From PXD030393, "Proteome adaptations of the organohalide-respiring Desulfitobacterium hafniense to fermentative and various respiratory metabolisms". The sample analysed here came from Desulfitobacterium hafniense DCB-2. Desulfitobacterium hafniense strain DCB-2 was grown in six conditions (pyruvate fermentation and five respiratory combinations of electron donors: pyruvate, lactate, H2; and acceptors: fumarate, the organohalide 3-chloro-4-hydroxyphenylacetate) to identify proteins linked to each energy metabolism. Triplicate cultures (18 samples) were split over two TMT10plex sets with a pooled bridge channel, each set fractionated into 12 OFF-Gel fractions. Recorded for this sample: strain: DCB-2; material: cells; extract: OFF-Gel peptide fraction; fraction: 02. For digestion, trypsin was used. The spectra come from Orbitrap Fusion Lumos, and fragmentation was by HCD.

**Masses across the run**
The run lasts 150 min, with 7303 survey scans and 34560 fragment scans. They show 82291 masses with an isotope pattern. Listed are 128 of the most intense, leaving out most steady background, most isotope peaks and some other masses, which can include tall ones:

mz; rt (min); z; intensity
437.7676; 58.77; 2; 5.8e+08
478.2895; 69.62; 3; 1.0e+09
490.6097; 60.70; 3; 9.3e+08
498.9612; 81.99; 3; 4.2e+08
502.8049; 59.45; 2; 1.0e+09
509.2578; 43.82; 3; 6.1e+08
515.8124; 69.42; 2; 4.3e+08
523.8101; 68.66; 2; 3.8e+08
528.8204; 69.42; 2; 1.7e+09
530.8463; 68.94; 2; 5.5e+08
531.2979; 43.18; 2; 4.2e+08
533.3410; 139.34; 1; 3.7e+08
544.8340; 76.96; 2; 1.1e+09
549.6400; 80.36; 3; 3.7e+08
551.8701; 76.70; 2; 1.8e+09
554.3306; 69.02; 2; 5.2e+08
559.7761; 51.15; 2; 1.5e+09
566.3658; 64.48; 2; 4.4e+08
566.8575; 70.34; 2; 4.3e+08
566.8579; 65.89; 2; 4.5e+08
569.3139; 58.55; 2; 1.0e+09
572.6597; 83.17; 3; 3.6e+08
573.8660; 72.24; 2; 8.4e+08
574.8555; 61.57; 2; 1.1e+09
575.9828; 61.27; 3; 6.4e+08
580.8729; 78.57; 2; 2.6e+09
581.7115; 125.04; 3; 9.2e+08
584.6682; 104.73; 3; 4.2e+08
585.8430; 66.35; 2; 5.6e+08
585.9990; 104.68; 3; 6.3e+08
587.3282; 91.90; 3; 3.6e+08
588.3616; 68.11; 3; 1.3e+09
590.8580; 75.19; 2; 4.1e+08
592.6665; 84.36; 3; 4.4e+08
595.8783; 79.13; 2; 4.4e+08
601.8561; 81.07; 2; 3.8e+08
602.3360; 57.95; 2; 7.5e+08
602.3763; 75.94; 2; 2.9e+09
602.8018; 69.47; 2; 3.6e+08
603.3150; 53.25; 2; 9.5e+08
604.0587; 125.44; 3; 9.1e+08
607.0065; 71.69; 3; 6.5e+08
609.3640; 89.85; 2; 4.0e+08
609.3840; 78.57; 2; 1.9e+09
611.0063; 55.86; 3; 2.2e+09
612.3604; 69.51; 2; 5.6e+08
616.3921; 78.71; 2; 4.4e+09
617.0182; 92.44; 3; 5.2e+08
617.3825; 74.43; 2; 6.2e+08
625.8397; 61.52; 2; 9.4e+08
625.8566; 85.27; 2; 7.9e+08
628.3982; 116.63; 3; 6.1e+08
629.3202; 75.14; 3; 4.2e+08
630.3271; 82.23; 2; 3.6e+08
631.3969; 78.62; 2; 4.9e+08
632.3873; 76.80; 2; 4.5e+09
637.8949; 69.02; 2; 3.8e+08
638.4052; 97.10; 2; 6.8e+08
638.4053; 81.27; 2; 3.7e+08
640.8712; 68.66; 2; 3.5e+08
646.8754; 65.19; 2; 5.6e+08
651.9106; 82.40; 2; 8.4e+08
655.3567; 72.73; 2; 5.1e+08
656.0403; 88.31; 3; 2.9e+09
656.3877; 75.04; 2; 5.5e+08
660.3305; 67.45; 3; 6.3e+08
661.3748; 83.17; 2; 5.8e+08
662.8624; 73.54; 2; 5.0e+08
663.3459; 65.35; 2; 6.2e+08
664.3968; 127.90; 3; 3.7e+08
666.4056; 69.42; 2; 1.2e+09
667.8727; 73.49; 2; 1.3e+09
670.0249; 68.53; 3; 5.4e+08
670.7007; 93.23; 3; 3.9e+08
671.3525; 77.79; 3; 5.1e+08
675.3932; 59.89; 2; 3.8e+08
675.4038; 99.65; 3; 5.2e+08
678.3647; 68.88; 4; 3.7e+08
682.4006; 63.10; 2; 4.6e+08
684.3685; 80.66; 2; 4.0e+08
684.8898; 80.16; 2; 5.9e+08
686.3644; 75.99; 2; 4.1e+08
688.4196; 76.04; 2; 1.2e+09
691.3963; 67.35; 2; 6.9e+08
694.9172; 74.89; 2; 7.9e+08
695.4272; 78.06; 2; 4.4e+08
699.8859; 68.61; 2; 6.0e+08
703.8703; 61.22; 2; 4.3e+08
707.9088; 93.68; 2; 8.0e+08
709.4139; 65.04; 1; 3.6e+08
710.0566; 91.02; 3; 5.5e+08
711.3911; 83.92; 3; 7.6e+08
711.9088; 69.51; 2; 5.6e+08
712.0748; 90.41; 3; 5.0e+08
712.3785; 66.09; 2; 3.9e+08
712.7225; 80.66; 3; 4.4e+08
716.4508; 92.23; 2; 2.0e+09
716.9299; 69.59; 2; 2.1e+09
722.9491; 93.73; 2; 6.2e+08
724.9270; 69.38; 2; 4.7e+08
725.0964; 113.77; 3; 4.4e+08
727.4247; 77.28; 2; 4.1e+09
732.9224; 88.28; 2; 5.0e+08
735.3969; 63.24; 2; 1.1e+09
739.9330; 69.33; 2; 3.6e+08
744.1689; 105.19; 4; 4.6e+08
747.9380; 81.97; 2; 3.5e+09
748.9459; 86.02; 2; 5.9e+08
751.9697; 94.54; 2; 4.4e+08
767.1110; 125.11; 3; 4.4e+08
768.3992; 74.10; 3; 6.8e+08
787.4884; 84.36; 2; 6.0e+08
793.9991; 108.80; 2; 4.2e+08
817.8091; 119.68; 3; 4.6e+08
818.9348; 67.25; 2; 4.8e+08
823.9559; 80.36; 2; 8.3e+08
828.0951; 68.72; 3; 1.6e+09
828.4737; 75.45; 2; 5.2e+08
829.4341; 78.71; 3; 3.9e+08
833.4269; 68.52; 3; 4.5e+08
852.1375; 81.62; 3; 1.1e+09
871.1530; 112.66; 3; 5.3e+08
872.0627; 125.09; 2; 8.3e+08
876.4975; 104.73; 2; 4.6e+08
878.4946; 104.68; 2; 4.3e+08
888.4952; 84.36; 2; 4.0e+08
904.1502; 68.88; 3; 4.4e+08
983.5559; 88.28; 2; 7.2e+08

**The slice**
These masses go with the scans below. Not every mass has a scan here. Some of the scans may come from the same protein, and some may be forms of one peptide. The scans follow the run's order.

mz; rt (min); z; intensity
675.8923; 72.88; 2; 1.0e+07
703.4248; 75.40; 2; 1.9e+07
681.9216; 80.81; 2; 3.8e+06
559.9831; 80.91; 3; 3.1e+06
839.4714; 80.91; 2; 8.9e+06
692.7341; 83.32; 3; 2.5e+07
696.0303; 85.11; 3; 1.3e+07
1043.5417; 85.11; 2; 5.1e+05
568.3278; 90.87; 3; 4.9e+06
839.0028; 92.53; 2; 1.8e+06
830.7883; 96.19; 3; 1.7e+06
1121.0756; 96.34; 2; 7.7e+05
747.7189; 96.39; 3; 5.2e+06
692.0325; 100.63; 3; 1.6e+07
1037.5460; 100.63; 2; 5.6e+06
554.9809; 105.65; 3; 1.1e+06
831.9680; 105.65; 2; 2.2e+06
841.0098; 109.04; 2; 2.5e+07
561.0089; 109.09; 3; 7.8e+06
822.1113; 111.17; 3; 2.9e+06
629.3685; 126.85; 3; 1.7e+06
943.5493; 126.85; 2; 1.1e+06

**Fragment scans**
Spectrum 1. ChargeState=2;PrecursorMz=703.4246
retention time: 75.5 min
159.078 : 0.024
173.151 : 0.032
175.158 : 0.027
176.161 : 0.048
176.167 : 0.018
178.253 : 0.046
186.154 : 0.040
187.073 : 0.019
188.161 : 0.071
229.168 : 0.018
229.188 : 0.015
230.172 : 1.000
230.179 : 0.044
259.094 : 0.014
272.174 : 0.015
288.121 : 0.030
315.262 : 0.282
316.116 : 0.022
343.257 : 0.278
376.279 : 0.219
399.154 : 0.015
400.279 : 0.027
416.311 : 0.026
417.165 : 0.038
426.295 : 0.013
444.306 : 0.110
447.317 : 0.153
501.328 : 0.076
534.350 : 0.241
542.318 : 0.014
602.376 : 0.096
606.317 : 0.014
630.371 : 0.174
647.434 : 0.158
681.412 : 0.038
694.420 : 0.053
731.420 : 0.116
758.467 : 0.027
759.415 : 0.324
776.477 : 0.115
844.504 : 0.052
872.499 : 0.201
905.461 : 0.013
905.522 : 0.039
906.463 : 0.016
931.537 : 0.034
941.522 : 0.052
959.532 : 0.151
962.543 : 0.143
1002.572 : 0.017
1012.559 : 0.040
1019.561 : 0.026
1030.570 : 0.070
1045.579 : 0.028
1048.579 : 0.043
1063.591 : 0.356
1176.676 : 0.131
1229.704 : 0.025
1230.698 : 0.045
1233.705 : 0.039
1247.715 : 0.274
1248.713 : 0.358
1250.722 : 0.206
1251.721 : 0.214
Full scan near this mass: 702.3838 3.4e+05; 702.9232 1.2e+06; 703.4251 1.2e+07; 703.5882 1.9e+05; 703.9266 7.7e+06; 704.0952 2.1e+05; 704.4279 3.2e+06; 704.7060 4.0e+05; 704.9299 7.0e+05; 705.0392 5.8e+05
Fragment assignments:
- y1, 376.279
- y2, 447.317
- y3, 534.350
- y4, 647.434
- y5, 776.477
- y6, 905.522
- y7, 962.543
- y8, 1063.591
- b1, 343.257
- b2, 444.306
- b3, 501.328
- b4, 630.371
- b5, 759.415
- b6, 872.499
- b7, 959.532
- b8, 1030.570
- y5-H2O, 758.467
- y8-H2O, 1045.579
- b2-H2O, 426.295
- b7-H2O, 941.522
- b8-H2O, 1012.559
- a1, 315.262
- a2, 416.311
- a4, 602.376
- a5, 731.420
- a6, 844.504
- a7, 931.537
- a8, 1002.572
- precursor-H2O++, 694.420
- int TG, 159.078
- int GE, 187.073
- int EE, 259.094
- int TGE, 288.121
- int GEE, 316.116
- int TGEE, 417.165
- whole tag, 230.172
Suggested sequence: [TMT6plex]-ITGEELSAK[TMT6plex] - 0.99

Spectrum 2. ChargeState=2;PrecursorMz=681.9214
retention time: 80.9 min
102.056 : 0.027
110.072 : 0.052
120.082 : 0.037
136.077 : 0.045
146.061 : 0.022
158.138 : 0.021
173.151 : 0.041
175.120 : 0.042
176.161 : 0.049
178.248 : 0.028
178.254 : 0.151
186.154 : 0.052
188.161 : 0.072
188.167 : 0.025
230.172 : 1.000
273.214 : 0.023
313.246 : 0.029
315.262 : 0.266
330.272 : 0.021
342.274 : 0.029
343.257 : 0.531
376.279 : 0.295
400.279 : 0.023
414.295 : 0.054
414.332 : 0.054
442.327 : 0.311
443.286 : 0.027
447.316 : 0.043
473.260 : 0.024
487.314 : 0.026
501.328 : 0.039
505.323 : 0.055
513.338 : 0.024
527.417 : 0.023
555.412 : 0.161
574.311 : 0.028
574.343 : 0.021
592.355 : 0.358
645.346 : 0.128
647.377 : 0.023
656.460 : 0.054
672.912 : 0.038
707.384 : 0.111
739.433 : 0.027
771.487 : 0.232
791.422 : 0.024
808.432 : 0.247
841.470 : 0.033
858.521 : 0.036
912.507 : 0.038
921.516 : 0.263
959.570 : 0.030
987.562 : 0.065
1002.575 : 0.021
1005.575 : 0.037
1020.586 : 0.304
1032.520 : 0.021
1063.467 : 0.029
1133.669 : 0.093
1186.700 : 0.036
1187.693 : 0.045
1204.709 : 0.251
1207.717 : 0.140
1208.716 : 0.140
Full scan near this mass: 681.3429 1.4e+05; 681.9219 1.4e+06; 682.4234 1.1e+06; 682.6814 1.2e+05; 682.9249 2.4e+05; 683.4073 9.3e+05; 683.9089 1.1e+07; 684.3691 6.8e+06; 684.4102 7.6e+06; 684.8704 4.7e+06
Fragment assignments:
- y1, 376.279
- y2, 505.323
- y3, 592.355
- y4, 707.384
- y5, 808.432
- y6, 921.516
- y7, 1020.586
- b1, 343.257
- b2, 442.327
- b3, 555.412
- b4, 656.460
- b5, 771.487
- b6, 858.521
- b7, 987.562
- y2-H2O, 487.314
- y3-H2O, 574.343
- y7-H2O, 1002.575
- a1, 315.262
- a2, 414.332
- a3, 527.417
- a7, 959.570
- precursor-H2O++, 672.912
- immonium E, 102.056
- whole tag, 230.172
Suggested sequence: [TMT6plex]-IVLTDSEK[TMT6plex] - 0.99

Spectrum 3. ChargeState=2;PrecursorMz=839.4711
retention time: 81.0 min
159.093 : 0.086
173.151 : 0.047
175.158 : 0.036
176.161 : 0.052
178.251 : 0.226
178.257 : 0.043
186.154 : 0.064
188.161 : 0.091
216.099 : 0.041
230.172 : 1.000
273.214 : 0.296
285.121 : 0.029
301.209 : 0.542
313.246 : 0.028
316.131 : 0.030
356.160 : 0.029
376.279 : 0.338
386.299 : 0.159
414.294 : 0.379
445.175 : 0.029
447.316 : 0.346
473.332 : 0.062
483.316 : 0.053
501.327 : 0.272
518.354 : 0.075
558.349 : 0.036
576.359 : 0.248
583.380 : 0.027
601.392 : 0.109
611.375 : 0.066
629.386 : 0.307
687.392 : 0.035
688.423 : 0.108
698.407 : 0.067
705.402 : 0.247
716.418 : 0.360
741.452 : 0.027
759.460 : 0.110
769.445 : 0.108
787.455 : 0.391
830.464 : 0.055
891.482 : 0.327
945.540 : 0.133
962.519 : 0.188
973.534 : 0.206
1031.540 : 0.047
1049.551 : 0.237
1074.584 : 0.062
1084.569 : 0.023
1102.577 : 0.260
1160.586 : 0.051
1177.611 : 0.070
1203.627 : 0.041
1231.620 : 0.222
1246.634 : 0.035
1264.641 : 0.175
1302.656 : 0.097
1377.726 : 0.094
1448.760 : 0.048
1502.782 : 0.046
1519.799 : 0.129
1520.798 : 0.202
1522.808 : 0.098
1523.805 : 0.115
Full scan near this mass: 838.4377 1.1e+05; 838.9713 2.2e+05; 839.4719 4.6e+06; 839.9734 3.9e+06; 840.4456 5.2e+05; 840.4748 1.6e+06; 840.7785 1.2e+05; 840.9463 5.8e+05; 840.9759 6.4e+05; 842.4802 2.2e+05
Fragment assignments:
- y1, 376.279
- y2, 447.316
- y3, 576.359
- y4, 705.402
- y5, 891.482
- y6, 962.519
- y7, 1049.551
- y8, 1177.611
- y9, 1264.641
- y10, 1377.726
- b1, 301.209
- b2, 414.294
- b3, 501.327
- b4, 629.386
- b5, 716.418
- b6, 787.455
- b7, 973.534
- b8, 1102.577
- b9, 1231.620
- b10, 1302.656
- y3-H2O, 558.349
- y4-H2O, 687.392
- y7-H2O, 1031.540
- y8-NH3, 1160.586
- y9-H2O, 1246.634
- b3-H2O, 483.316
- b4-H2O, 611.375
- b5-H2O, 698.407
- b6-H2O, 769.445
- b8-H2O, 1084.569
- a1, 273.214
- a2, 386.299
- a3, 473.332
- a4, 601.392
- a5, 688.423
- a6, 759.460
- a7, 945.540
- a8, 1074.584
- a9, 1203.627
- precursor-H2O++, 830.464
- int SQ, 216.099
- int WE, 316.131
- int WEE, 445.175
- immonium W, 159.093
- whole tag, 230.172
Suggested sequence: [TMT6plex]-ALSQSAWEEAK[TMT6plex] - 0.99

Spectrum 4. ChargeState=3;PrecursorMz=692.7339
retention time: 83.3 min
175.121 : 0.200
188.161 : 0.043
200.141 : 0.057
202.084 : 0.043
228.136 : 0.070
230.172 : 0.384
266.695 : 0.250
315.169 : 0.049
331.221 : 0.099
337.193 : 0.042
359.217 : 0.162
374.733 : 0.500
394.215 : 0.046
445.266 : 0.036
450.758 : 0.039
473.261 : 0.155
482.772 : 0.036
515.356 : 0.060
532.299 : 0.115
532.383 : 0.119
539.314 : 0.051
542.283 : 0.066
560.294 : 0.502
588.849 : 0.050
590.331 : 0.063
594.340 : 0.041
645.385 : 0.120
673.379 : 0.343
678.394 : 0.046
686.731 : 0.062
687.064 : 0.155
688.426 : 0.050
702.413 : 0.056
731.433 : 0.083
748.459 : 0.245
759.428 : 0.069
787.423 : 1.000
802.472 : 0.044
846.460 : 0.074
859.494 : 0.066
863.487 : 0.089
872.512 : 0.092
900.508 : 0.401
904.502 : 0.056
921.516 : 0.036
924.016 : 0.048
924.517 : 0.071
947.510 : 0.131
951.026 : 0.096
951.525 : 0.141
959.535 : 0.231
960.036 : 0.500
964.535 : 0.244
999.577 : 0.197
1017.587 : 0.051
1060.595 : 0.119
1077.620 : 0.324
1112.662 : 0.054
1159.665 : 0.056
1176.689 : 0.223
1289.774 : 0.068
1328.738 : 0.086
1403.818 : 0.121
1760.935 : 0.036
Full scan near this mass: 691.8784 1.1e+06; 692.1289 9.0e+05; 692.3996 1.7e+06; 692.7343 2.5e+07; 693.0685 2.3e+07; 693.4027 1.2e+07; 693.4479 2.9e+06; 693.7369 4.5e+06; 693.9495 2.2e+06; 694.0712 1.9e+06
Fragment assignments:
- y1, 175.121
- y2, 532.383
- y2++, 266.695
- y4, 748.459
- y4++, 374.733
- y5, 863.487
- y6, 964.535
- y6++, 482.772
- y7, 1077.620
- y7++, 539.314
- y8, 1176.689
- y8++, 588.849
- y9, 1289.774
- y9++, 645.385
- y10, 1403.818
- y10++, 702.413
- y12++, 802.472
- y13++, 859.494
- b1, 359.217
- b2, 473.261
- b3, 560.294
- b4, 673.379
- b5, 787.423
- b6, 900.508
- b7, 999.577
- b8, 1112.662
- b10, 1328.738
- y2-NH3, 515.356
- y4-NH3, 731.433
- y5-NH3, 846.460
- y6-NH3, 947.510
- y7-NH3, 1060.595
- y8-NH3, 1159.665
- b3-H2O, 542.283
- a1, 331.221
- a2, 445.266
- a3, 532.299
- a5, 759.428
- a6, 872.512
- precursor-H2O+++, 686.731
- precursor-NH3+++, 687.064
- int IN-CO, 200.141
- int NS, 202.084
- int IN, 228.136
- int NSI, 315.169
- whole tag, 230.172
Suggested sequence: [TMT6plex]-ENSINIVLTDSEK[TMT6plex]R - 0.99

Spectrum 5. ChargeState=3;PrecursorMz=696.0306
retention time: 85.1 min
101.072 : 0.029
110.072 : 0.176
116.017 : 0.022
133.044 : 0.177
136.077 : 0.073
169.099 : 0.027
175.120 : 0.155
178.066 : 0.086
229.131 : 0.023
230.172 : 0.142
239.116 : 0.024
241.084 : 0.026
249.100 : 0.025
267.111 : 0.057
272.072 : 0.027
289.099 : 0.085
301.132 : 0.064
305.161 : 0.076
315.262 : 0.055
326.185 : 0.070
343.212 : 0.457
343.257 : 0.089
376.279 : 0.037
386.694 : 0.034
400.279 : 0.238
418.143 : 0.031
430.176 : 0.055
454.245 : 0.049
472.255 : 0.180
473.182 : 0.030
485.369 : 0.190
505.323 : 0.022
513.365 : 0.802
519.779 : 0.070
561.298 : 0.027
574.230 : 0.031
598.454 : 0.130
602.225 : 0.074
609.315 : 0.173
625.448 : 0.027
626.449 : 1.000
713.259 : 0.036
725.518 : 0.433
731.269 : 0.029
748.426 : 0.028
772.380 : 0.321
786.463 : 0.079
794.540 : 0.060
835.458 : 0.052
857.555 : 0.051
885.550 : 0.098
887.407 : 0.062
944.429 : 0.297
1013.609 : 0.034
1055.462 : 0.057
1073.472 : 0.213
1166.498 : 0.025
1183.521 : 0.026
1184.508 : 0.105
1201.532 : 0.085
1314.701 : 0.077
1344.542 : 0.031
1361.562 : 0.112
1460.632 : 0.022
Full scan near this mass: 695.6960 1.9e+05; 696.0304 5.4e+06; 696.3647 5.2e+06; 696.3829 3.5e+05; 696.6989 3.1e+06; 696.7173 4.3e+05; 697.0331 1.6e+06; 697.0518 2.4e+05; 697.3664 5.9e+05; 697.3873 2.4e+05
Fragment assignments:
- y1, 175.120
- y3, 343.212
- y4, 472.255
- y5, 609.315
- y5++, 305.161
- y6, 772.380
- y6++, 386.694
- y7, 887.407
- y8, 944.429
- y9, 1073.472
- y10, 1201.532
- y11, 1361.562
- y12, 1460.632
- b1, 343.257
- b2, 400.279
- b3, 513.365
- b4, 626.449
- b5, 725.518
- b6, 885.550
- b7, 1013.609
- b10, 1314.701
- y2-NH3, 229.131
- y3-NH3, 326.185
- y4-H2O, 454.245
- y9-H2O, 1055.462
- y10-H2O, 1183.521
- y10-NH3, 1184.508
- y11-NH3, 1344.542
- a1, 315.262
- a3, 485.369
- a4, 598.454
- a6, 857.555
- int PA, 169.099
- int HE-CO, 239.116
- int HE-H2O, 249.100
- int HE, 267.111
- int C[Carbamidomethyl]Q, 289.099
- int YH, 301.132
- int C[Carbamidomethyl]QE, 418.143
- int YHE, 430.176
- int GDYH, 473.182
- immonium Q, 101.072
- immonium H, 110.072
- immonium C(cam), 133.044
- immonium Y, 136.077
- whole tag, 230.172
Suggested sequence: [TMT6plex]-IGLLVC[Carbamidomethyl]QEGDYHEPAR - 0.99

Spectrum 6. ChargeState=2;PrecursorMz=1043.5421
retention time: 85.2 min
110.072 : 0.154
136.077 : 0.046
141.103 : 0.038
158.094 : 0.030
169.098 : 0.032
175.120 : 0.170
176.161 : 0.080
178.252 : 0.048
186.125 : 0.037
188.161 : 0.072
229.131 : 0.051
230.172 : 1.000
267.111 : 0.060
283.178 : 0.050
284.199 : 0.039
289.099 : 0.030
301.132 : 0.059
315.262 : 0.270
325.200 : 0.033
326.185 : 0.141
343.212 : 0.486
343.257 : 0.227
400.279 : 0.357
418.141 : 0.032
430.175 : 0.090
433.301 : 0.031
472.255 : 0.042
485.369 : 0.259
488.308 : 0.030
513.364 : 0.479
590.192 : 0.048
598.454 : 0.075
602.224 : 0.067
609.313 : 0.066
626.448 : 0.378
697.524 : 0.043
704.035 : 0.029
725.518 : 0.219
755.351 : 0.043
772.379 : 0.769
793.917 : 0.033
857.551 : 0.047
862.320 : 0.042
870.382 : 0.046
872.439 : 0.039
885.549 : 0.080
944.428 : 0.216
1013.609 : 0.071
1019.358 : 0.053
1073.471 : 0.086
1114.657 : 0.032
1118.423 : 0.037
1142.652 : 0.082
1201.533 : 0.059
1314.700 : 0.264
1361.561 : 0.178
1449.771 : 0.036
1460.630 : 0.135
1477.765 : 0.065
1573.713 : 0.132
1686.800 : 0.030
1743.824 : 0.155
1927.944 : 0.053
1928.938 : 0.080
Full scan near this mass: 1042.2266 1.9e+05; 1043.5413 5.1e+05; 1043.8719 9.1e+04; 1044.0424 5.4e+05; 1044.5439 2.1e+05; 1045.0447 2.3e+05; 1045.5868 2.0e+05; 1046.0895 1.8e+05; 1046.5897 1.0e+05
Same neutral mass as scan 5, in a different charge state and at about the same time. Recurring here: that scan's y4, y5, y6, y8, y9, y10, y11 and y12.
Fragment assignments:
- y1, 175.120
- y3, 343.212
- y4, 472.255
- y5, 609.313
- y6, 772.379
- y8, 944.428
- y9, 1073.471
- y10, 1201.533
- y11, 1361.561
- y12, 1460.630
- y13, 1573.713
- y14, 1686.800
- y15, 1743.824
- b1, 343.257
- b2, 400.279
- b3, 513.364
- b4, 626.448
- b5, 725.518
- b6, 885.549
- b7, 1013.609
- b8, 1142.652
- b10, 1314.700
- b11, 1477.765
- b13++, 872.439
- y1-NH3, 158.094
- y2-NH3, 229.131
- y3-H2O, 325.200
- y3-NH3, 326.185
- y6-NH3, 755.351
- y7-NH3, 870.382
- a1, 315.262
- a3, 485.369
- a4, 598.454
- a5, 697.524
- a6, 857.551
- a8, 1114.657
- a11, 1449.771
- int PA-CO, 141.103
- int PA, 169.098
- int HE, 267.111
- int GLL, 284.199
- int C[Carbamidomethyl]Q, 289.099
- int YH, 301.132
- int C[Carbamidomethyl]QE, 418.141
- int YHE, 430.175
- immonium H, 110.072
- immonium Y, 136.077
- whole tag, 230.172
Suggested sequence: [TMT6plex]-IGLLVC[Carbamidomethyl]QEGDYHEPAR - 0.99

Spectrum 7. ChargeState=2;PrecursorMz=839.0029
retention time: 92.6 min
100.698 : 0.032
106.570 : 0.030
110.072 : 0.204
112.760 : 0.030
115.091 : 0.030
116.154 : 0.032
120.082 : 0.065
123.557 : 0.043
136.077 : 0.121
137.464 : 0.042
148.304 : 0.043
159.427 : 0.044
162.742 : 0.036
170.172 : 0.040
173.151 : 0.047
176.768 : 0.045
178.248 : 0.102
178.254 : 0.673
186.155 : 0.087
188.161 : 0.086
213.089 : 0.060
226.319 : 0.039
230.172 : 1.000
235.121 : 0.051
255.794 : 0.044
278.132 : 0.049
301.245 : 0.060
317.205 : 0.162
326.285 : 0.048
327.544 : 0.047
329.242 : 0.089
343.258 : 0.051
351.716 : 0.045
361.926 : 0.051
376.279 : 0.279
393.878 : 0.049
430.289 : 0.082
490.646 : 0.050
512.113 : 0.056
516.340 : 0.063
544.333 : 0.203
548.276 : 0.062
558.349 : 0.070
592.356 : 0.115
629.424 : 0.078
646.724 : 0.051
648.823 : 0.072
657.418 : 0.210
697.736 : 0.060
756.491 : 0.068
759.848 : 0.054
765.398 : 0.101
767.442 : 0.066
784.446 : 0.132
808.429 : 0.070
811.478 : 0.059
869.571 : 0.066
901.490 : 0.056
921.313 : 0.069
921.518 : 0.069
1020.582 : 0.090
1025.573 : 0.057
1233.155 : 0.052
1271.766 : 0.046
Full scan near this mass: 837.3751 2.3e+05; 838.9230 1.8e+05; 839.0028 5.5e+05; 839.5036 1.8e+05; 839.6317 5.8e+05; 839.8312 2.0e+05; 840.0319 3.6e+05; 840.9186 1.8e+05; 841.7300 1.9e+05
Relative to scan 2, this peptide measures about 314.16 Da heavier. Shared peaks include that scan's y1, y3, y5, y6 and y7. Moved by the same mass: that scan's b1 to 657.418 (b4 here), b2 to 756.491 (b5 here), b3 to 869.571 (b6 here).
Fragment assignments:
- y1, 376.279
- y3, 592.356
- y5, 808.429
- y6, 921.518
- y7, 1020.582
- b1, 317.205
- b2, 430.289
- b3, 544.333
- b4, 657.418
- b5, 756.491
- b6, 869.571
- a3, 516.340
- a4, 629.424
- whole tag, 230.172
Suggested sequence: [TMT6plex]-SINIVLTDSEK[TMT6plex] - 0.99

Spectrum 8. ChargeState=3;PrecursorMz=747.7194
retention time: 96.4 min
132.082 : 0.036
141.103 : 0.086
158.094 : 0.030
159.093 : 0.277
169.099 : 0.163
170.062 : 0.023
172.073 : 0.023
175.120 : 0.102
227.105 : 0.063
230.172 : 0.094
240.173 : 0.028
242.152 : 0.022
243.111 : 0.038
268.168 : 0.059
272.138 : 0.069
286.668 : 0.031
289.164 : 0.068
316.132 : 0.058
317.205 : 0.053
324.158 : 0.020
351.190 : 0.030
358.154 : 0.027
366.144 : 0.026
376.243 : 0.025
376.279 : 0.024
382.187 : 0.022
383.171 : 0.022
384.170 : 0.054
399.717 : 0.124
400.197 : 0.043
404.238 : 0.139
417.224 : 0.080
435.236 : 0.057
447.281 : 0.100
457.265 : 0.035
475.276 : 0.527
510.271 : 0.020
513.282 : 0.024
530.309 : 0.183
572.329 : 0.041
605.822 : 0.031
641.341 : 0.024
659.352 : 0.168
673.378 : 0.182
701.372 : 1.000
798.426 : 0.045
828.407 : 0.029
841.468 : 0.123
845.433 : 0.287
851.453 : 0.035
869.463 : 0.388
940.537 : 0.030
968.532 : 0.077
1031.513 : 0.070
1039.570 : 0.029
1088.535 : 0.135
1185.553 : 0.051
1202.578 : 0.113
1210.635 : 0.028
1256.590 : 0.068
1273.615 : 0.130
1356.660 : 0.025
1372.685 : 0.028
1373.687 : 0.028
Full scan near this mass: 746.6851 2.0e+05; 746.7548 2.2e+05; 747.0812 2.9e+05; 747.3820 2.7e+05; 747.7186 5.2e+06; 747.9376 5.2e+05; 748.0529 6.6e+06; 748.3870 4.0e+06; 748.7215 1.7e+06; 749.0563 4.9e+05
Fragment assignments:
- y1, 175.120
- y2, 289.164
- y3, 417.224
- y4, 530.309
- y5, 659.352
- y6, 845.433
- y7, 1031.513
- y8, 1088.535
- y9, 1202.578
- y10, 1273.615
- y11, 1372.685
- b1, 317.205
- b2, 404.238
- b3, 475.276
- b4, 572.329
- b5, 701.372
- b6, 798.426
- b7, 869.463
- b8, 968.532
- b9, 1039.570
- b11, 1210.635
- y1-NH3, 158.094
- y2-NH3, 272.138
- y3-NH3, 400.197
- y4-NH3, 513.282
- y5-H2O, 641.341
- y6-NH3, 828.407
- y9-NH3, 1185.553
- y10-NH3, 1256.590
- b3-H2O, 457.265
- b7-H2O, 851.453
- a2, 376.243
- a3, 447.281
- a5, 673.378
- a7, 841.468
- a8, 940.537
- int AP-CO, 141.103
- int AP, 169.099
- int NG, 172.073
- int PE, 227.105
- int LQ, 242.152
- int QN, 243.111
- int PAV, 268.168
- int WE, 316.132
- int PEP, 324.158
- int NGW, 358.154
- int PAVANG, 510.271
- immonium W, 159.093
- whole tag, 230.172
- y11 isotope, 1373.687
Suggested sequence: [TMT6plex]-SSAPEPAVANGWWELQNR - 0.99

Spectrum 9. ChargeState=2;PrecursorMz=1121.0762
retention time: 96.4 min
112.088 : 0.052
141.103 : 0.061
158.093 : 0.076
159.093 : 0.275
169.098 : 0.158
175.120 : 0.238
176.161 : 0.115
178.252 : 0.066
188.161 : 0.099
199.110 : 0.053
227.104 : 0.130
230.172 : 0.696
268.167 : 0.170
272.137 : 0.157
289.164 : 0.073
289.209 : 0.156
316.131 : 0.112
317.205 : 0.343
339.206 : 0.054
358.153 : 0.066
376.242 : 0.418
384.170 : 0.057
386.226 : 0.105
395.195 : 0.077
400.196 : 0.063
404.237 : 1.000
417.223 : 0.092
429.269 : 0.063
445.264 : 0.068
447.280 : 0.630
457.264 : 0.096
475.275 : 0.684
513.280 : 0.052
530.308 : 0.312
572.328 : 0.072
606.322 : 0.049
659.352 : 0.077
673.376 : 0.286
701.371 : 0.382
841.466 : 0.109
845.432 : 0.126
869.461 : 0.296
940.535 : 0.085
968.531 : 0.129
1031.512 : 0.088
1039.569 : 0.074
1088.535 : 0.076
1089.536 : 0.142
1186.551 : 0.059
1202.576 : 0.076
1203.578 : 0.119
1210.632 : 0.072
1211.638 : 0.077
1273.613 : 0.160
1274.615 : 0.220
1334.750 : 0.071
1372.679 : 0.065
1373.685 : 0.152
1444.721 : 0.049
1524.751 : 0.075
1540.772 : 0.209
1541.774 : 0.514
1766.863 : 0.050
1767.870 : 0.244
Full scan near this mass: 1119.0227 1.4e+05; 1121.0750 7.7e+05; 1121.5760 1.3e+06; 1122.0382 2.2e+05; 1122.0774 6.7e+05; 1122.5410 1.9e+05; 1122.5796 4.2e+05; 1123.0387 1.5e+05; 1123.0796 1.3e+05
The same neutral mass as scan 8, in a different charge state and at about the same time. Shared peaks include that scan's y4, y5, y6, y7, y8, y9, y10 and y11.
Fragment assignments:
- y1, 175.120
- y2, 289.164
- y3, 417.223
- y4, 530.308
- y5, 659.352
- y6, 845.432
- y7, 1031.512
- y8, 1088.535
- y9, 1202.576
- y10, 1273.613
- y11, 1372.679
- y13, 1540.772
- y15, 1766.863
- b1, 317.205
- b2, 404.237
- b3, 475.275
- b4, 572.328
- b5, 701.371
- b7, 869.461
- b8, 968.531
- b9, 1039.569
- b11, 1210.632
- y1-NH3, 158.093
- y2-NH3, 272.137
- y3-NH3, 400.196
- y4-NH3, 513.280
- b2-H2O, 386.226
- b3-H2O, 457.264
- a1, 289.209
- a2, 376.242
- a3, 447.280
- a5, 673.376
- a7, 841.466
- a8, 940.535
- int AP-CO, 141.103
- int AP, 169.098
- int PE-CO, 199.110
- int PE, 227.104
- int PAV, 268.167
- int WE, 316.131
- int PAVA, 339.206
- int NGW, 358.153
- int APEP, 395.195
- immonium R-NH3, 112.088
- immonium W, 159.093
- whole tag, 230.172
- b11 isotope, 1211.638
- y10 isotope, 1274.615
Suggested sequence: [TMT6plex]-SSAPEPAVANGWWELQNR - 0.99

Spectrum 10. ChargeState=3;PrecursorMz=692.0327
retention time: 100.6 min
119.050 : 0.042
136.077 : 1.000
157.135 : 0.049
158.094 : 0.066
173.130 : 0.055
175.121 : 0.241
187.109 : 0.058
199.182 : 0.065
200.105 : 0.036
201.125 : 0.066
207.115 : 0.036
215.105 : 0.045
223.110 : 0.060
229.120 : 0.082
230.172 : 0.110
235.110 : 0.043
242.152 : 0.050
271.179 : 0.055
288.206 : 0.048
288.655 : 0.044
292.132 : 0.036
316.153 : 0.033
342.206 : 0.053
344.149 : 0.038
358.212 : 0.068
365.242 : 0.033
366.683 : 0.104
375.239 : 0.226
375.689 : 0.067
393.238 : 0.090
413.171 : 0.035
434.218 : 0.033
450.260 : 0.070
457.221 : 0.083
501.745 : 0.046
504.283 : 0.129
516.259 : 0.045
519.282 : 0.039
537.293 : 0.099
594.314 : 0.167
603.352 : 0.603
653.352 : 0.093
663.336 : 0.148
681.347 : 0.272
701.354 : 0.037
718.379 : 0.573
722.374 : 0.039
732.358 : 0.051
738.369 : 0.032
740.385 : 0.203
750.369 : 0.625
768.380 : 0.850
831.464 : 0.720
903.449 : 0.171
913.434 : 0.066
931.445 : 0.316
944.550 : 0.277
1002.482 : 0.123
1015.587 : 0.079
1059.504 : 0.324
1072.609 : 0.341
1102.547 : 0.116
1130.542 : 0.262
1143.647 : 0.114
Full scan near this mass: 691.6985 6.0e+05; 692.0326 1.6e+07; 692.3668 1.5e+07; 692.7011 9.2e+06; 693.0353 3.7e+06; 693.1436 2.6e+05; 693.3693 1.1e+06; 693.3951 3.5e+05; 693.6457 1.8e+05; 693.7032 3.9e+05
Fragment assignments:
- y1, 175.121
- y2, 288.206
- y3, 375.239
- y4, 504.283
- y5, 603.352
- y6, 718.379
- y7, 831.464
- y8, 944.550
- y9, 1015.587
- y10, 1072.609
- y11, 1143.647
- b1, 393.238
- b2, 450.260
- b3, 537.293
- b4, 594.314
- b5, 681.347
- b6, 768.380
- b7, 931.445
- b8, 1002.482
- b9, 1059.504
- b10, 1130.542
- y1-NH3, 158.094
- y2-NH3, 271.179
- y3-NH3, 358.212
- y6-NH3, 701.354
- b3-H2O, 519.282
- b5-H2O, 663.336
- b6-H2O, 750.369
- b7-H2O, 913.434
- a1, 365.242
- a5, 653.352
- a6, 740.385
- a7, 903.449
- a10, 1102.547
- int SL-CO, 173.130
- int DV-CO, 187.109
- int AGA, 200.105
- int SL, 201.125
- int YA-CO, 207.115
- int DV, 215.105
- int ID, 229.120
- int YA, 235.110
- int GAI, 242.152
- int YAG, 292.132
- int VES, 316.153
- int IID, 342.206
- int DVE, 344.149
- immonium Y, 136.077
- whole tag, 230.172
Suggested sequence: [TMT6plex]-YGSGSSYAGAIIDVESLR - 0.99

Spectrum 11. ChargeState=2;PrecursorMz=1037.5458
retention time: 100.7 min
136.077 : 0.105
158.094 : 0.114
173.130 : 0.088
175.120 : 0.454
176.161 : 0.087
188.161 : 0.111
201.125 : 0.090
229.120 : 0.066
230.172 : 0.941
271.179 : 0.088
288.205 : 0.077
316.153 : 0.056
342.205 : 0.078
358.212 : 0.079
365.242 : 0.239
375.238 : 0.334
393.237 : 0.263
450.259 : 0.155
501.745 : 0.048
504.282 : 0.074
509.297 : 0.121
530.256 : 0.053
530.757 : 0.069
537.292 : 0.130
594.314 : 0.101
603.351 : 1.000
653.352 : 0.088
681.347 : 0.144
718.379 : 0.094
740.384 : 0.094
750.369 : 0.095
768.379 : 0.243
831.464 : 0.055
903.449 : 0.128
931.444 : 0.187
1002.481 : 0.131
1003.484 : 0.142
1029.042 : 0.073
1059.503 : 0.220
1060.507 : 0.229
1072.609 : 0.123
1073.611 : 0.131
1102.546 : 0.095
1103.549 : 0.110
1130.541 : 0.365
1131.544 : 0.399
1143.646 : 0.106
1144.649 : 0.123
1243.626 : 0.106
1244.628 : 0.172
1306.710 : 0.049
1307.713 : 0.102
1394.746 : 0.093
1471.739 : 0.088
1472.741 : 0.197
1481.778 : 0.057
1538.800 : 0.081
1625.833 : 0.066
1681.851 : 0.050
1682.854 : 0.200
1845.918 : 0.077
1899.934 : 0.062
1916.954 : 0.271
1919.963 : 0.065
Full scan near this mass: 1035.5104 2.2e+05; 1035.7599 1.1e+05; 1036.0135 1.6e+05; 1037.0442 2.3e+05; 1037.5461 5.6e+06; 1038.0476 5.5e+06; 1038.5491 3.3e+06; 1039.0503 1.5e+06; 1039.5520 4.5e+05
The same neutral mass as scan 10, at another charge and at about the same time. Recurring here: scan 10's y2, y3, y4, y5, y6, y7, y10 and y11.
Fragment assignments:
- y1, 175.120
- y2, 288.205
- y3, 375.238
- y4, 504.282
- y5, 603.351
- y6, 718.379
- y7, 831.464
- y10, 1072.609
- y11, 1143.646
- y12, 1306.710
- y17, 1681.851
- b1, 393.237
- b2, 450.259
- b3, 537.292
- b4, 594.314
- b5, 681.347
- b6, 768.379
- b7, 931.444
- b8, 1002.481
- b9, 1059.503
- b10, 1130.541
- b11, 1243.626
- b13, 1471.739
- y1-NH3, 158.094
- y2-NH3, 271.179
- y3-NH3, 358.212
- b6-H2O, 750.369
- a1, 365.242
- a3, 509.297
- a5, 653.352
- a6, 740.384
- a7, 903.449
- a10, 1102.546
- int SL-CO, 173.130
- int SL, 201.125
- int ID, 229.120
- int VES, 316.153
- int IID, 342.205
- immonium Y, 136.077
- whole tag, 230.172
- b8 isotope, 1003.484
- b9 isotope, 1060.507
- y10 isotope, 1073.611
- a10 isotope, 1103.549
- b10 isotope, 1131.544
- y11 isotope, 1144.649
Suggested sequence: [TMT6plex]-YGSGSSYAGAIIDVESLR - 0.99

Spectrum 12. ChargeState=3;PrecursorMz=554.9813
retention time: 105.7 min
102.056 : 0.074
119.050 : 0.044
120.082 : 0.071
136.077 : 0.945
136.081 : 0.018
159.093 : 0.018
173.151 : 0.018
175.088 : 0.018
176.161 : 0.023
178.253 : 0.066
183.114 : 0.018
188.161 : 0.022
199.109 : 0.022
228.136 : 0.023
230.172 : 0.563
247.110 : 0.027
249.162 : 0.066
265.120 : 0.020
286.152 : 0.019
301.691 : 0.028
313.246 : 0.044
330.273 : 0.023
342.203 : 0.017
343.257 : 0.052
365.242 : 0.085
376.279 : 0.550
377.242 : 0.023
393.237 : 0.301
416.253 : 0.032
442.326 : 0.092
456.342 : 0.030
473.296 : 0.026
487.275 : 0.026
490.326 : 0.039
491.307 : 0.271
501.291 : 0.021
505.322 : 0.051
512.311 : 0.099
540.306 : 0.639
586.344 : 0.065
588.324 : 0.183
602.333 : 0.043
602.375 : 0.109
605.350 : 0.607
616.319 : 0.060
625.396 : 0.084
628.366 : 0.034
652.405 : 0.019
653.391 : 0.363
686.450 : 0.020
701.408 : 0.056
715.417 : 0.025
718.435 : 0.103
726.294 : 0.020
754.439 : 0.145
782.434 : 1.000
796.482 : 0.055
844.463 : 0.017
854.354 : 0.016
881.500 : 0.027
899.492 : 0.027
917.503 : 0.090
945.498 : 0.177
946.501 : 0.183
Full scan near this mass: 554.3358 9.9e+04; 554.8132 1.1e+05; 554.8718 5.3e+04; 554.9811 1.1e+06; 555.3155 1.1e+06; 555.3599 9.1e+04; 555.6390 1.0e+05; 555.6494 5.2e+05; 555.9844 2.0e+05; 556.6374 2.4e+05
Fragment assignments:
- y1, 376.279
- y2, 491.307
- y3, 605.350
- y4, 718.435
- y5, 881.500
- b1, 393.237
- b2, 540.306
- b3, 653.391
- b4, 782.434
- b5, 945.498
- y2-H2O, 473.296
- y3-NH3, 588.324
- y4-NH3, 701.408
- a1, 365.242
- a2, 512.311
- a3, 625.396
- a4, 754.439
- a5, 917.503
- int LN, 228.136
- immonium E, 102.056
- immonium F, 120.082
- immonium Y, 136.077
- whole tag, 230.172
- b5 isotope, 946.501
Suggested sequence: [TMT6plex]-YFIEYLNDK[TMT6plex] - 0.99

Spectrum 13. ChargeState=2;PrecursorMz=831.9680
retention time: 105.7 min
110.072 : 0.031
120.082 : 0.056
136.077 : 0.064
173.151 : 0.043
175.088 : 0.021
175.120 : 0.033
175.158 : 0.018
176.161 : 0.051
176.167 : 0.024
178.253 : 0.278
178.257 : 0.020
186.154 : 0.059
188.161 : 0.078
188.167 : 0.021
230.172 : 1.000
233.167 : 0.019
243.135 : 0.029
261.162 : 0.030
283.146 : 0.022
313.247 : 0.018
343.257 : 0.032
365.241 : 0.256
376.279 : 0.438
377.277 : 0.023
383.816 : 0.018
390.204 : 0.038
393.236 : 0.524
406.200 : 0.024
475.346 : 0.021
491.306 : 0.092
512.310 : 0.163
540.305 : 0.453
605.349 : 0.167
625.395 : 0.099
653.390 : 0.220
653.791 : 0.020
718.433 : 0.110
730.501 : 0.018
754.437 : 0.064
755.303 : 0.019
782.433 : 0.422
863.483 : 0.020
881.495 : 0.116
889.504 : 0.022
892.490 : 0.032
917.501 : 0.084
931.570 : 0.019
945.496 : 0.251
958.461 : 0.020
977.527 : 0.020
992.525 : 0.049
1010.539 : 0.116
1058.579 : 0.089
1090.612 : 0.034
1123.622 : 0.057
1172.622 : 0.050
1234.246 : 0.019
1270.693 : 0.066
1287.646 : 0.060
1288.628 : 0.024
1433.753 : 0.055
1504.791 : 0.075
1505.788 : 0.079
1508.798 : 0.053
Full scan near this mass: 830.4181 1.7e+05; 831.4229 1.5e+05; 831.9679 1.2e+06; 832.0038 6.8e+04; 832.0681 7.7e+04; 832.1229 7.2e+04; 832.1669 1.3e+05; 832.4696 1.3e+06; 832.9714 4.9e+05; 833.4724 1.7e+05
Same neutral mass as scan 12, in a different charge state and at about the same time. The peaks in common include that scan's b3, b4, b5, y1, y2, y3, y4 and y5.
Fragment assignments:
- y1, 376.279
- y2, 491.306
- y3, 605.349
- y4, 718.433
- y5, 881.495
- y6, 1010.539
- y7, 1123.622
- y8, 1270.693
- b1, 393.236
- b2, 540.305
- b3, 653.390
- b4, 782.433
- b5, 945.496
- b6, 1058.579
- b7, 1172.622
- b8, 1287.646
- y5-H2O, 863.483
- y6-H2O, 992.525
- a1, 365.241
- a2, 512.310
- a3, 625.395
- a4, 754.437
- a5, 917.501
- int FI-CO, 233.167
- int IE, 243.135
- int FI, 261.162
- int FIE, 390.204
- int IEY, 406.200
- immonium F, 120.082
- immonium Y, 136.077
- whole tag, 230.172
Suggested sequence: [TMT6plex]-YFIEYLNDK[TMT6plex] - 0.99

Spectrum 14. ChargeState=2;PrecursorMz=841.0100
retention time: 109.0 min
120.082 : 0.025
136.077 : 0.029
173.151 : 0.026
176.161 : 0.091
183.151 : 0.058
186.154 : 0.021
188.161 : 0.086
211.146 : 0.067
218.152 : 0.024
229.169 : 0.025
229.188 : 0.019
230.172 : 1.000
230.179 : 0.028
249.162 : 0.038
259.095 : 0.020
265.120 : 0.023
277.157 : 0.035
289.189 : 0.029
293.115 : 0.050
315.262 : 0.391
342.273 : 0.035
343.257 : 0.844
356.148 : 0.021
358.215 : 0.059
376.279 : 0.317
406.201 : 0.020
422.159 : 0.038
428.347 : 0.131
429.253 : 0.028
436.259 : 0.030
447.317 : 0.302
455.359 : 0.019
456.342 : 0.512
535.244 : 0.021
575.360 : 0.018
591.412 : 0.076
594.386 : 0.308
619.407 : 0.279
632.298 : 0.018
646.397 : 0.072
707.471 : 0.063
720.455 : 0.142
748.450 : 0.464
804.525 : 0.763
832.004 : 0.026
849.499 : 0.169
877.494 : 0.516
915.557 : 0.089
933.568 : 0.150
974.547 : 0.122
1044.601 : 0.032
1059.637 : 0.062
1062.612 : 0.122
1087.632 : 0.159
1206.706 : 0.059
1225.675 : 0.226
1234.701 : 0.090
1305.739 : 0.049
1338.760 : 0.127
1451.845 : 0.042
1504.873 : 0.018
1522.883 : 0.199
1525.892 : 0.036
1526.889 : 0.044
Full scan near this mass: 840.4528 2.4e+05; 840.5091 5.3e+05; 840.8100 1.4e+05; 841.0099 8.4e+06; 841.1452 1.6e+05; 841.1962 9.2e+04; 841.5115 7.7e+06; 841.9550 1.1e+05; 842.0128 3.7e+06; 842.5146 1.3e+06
Fragment assignments:
- y1, 376.279
- y2, 447.317
- y3, 594.386
- y4, 707.471
- y5, 804.525
- y6, 933.568
- y7, 1062.612
- y8, 1225.675
- y9, 1338.760
- b1, 343.257
- b2, 456.342
- b3, 619.407
- b4, 748.450
- b5, 877.494
- b6, 974.547
- b7, 1087.632
- b8, 1234.701
- b9, 1305.739
- y6-H2O, 915.557
- y7-H2O, 1044.601
- a1, 315.262
- a2, 428.347
- a3, 591.412
- a4, 720.455
- a5, 849.499
- a7, 1059.637
- a8, 1206.706
- precursor-H2O++, 832.004
- int PL-CO, 183.151
- int PL, 211.146
- int IY-CO, 249.162
- int EE, 259.095
- int YE-CO, 265.120
- int IY, 277.157
- int YE, 293.115
- int EEP, 356.148
- int PLF, 358.215
- int IYE, 406.201
- int YEE, 422.159
- int PLFA, 429.253
- int IYEE, 535.244
- immonium F, 120.082
- immonium Y, 136.077
- whole tag, 230.172
Suggested sequence: [TMT6plex]-LIYEEPLFAK[TMT6plex] - 0.99

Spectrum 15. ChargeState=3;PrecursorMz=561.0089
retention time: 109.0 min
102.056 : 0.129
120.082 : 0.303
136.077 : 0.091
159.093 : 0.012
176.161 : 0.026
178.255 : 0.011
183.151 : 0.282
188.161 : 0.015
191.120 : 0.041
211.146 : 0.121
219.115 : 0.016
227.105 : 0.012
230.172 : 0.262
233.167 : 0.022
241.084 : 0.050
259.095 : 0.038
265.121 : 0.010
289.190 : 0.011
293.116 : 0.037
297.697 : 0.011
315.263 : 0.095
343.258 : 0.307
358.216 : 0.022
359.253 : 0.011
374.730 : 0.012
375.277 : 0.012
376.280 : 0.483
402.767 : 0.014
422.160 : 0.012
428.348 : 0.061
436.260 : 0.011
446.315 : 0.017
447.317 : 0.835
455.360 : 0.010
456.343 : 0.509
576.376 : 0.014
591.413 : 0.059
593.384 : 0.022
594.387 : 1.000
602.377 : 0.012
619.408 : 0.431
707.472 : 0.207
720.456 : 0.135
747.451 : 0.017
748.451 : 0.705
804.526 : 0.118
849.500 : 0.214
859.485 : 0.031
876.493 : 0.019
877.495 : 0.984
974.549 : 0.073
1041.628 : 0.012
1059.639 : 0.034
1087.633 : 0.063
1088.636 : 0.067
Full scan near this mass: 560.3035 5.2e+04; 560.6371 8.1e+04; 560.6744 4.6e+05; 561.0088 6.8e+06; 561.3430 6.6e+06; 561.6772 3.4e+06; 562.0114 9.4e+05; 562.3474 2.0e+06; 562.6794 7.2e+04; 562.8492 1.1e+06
Same neutral mass as scan 14, at another charge and at about the same time. The peaks in common include that scan's b5, b6, b7, y1, y2, y3, y4 and y5.
Fragment assignments:
- y1, 376.280
- y2, 447.317
- y3, 594.387
- y3++, 297.697
- y4, 707.472
- y5, 804.526
- y5++, 402.767
- b1, 343.258
- b2, 456.343
- b3, 619.408
- b4, 748.451
- b5, 877.495
- b6, 974.549
- b7, 1087.633
- y1-NH3, 359.253
- y3-H2O, 576.376
- b5-H2O, 859.485
- a1, 315.263
- a2, 428.348
- a3, 591.413
- a4, 720.456
- a5, 849.500
- a7, 1059.639
- int PL-CO, 183.151
- int FA-CO, 191.120
- int PL, 211.146
- int FA, 219.115
- int EP, 227.105
- int EE-H2O, 241.084
- int EE, 259.095
- int YE-CO, 265.121
- int YE, 293.116
- int PLF, 358.216
- int YEE, 422.160
- immonium E, 102.056
- immonium F, 120.082
- immonium Y, 136.077
- whole tag, 230.172
- b7 isotope, 1088.636
Suggested sequence: [TMT6plex]-LIYEEPLFAK[TMT6plex] - 0.99

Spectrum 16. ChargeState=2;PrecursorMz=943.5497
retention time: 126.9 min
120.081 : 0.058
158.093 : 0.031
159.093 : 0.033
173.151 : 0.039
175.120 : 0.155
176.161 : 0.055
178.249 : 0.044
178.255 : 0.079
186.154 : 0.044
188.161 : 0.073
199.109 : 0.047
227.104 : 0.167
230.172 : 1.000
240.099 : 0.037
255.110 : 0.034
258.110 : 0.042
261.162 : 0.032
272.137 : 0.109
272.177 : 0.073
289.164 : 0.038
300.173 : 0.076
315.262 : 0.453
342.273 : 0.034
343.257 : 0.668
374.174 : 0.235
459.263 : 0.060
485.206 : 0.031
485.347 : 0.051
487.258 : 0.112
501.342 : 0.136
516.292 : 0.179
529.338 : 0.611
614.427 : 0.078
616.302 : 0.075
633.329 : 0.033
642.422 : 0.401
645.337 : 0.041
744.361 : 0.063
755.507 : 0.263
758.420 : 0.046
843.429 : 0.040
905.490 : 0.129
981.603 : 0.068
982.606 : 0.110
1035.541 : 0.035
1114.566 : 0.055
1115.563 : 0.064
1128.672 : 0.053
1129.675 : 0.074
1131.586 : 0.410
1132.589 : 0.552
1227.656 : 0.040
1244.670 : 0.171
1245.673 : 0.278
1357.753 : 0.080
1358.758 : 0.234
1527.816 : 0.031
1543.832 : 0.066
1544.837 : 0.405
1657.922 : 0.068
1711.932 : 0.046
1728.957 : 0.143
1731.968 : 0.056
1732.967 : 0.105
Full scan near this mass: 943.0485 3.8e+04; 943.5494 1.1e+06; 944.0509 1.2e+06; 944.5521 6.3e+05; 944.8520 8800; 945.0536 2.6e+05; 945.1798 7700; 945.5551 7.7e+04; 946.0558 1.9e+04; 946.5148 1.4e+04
Fragment assignments:
- y1, 175.120
- y2, 289.164
- y4, 516.292
- y5, 645.337
- y6, 758.420
- y7, 905.490
- y9, 1131.586
- y10, 1244.670
- y11, 1357.753
- y12, 1543.832
- b1, 343.257
- b2, 529.338
- b3, 642.422
- b4, 755.507
- b6, 981.603
- b7, 1128.672
- y1-NH3, 158.093
- y2-NH3, 272.137
- y9-NH3, 1114.566
- a1, 315.262
- a2, 501.342
- a3, 614.427
- int PE-CO, 199.109
- int PE, 227.104
- int EQ-H2O, 240.099
- int EQ, 258.110
- int FI, 261.162
- int WI-CO, 272.177
- int WI, 300.173
- int PEF, 374.174
- int LPEF, 487.258
- int PEFIE, 616.302
- int PEFIEQ, 744.361
- immonium F, 120.081
- immonium W, 159.093
- whole tag, 230.172
- y9-NH3 isotope, 1115.563
- b7 isotope, 1129.675
- y9 isotope, 1132.589
Suggested sequence: [TMT6plex]-IWILPEFIEQVNR - 0.99

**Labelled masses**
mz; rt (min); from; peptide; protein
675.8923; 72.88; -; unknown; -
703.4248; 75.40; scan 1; [TMT6plex]-ITGEELSAK[TMT6plex]; Metal-dependent carboxypeptidase (B8FXJ3)
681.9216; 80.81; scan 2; [TMT6plex]-IVLTDSEK[TMT6plex]; Uncharacterized protein (B8FX14)
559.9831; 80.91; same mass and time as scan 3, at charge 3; [TMT6plex]-ALSQSAWEEAK[TMT6plex]; Metal-dependent carboxypeptidase (B8FXJ3)
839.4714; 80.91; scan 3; [TMT6plex]-ALSQSAWEEAK[TMT6plex]; Metal-dependent carboxypeptidase (B8FXJ3)
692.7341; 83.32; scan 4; [TMT6plex]-ENSINIVLTDSEK[TMT6plex]R; Uncharacterized protein (B8FX14)
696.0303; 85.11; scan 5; [TMT6plex]-IGLLVC[Carbamidomethyl]QEGDYHEPAR; Nitrilase/cyanide hydratase and apolipoprotein N-acyltransferase (B8G0V2)
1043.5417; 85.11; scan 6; [TMT6plex]-IGLLVC[Carbamidomethyl]QEGDYHEPAR; Nitrilase/cyanide hydratase and apolipoprotein N-acyltransferase (B8G0V2)
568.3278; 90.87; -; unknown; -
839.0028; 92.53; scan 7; [TMT6plex]-SINIVLTDSEK[TMT6plex]; Uncharacterized protein (B8FX14)
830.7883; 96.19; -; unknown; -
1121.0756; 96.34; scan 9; [TMT6plex]-SSAPEPAVANGWWELQNR; Nitrilase/cyanide hydratase and apolipoprotein N-acyltransferase (B8G0V2)
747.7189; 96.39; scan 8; [TMT6plex]-SSAPEPAVANGWWELQNR; Nitrilase/cyanide hydratase and apolipoprotein N-acyltransferase (B8G0V2)
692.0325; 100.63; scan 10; [TMT6plex]-YGSGSSYAGAIIDVESLR; Nitrilase/cyanide hydratase and apolipoprotein N-acyltransferase (B8G0V2)
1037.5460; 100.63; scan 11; [TMT6plex]-YGSGSSYAGAIIDVESLR; Nitrilase/cyanide hydratase and apolipoprotein N-acyltransferase (B8G0V2)
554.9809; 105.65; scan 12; [TMT6plex]-YFIEYLNDK[TMT6plex]; Metal-dependent carboxypeptidase (B8FXJ3)
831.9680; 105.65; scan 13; [TMT6plex]-YFIEYLNDK[TMT6plex]; Metal-dependent carboxypeptidase (B8FXJ3)
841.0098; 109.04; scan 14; [TMT6plex]-LIYEEPLFAK[TMT6plex]; Nitrilase/cyanide hydratase and apolipoprotein N-acyltransferase (B8G0V2)
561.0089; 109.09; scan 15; [TMT6plex]-LIYEEPLFAK[TMT6plex]; Nitrilase/cyanide hydratase and apolipoprotein N-acyltransferase (B8G0V2)
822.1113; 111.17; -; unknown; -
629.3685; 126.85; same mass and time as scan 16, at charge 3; [TMT6plex]-IWILPEFIEQVNR; Uncharacterized protein (B8FX14)
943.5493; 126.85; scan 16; [TMT6plex]-IWILPEFIEQVNR; Uncharacterized protein (B8FX14)

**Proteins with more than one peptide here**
- Scans 1, 3, 12 and 13: 3 peptides of Metal-dependent carboxypeptidase (Dhaf_2889, B8FXJ3). These scans cover residues 112-122 and 478-495 of its 502 residues.
- Scans 2, 4, 7 and 16: 4 peptides of Uncharacterized protein (Dhaf_0837, B8FX14). These scans cover residues 42-55 and 129-141 of its 234 residues.
- Scans 5, 6, 8, 9, 10, 11, 14 and 15: 4 peptides of Nitrilase/cyanide hydratase and apolipoprotein N-acyltransferase (Dhaf_0304, B8G0V2). These scans cover residues 174-189, 202-219, 269-286 and 308-317 of its 356 residues.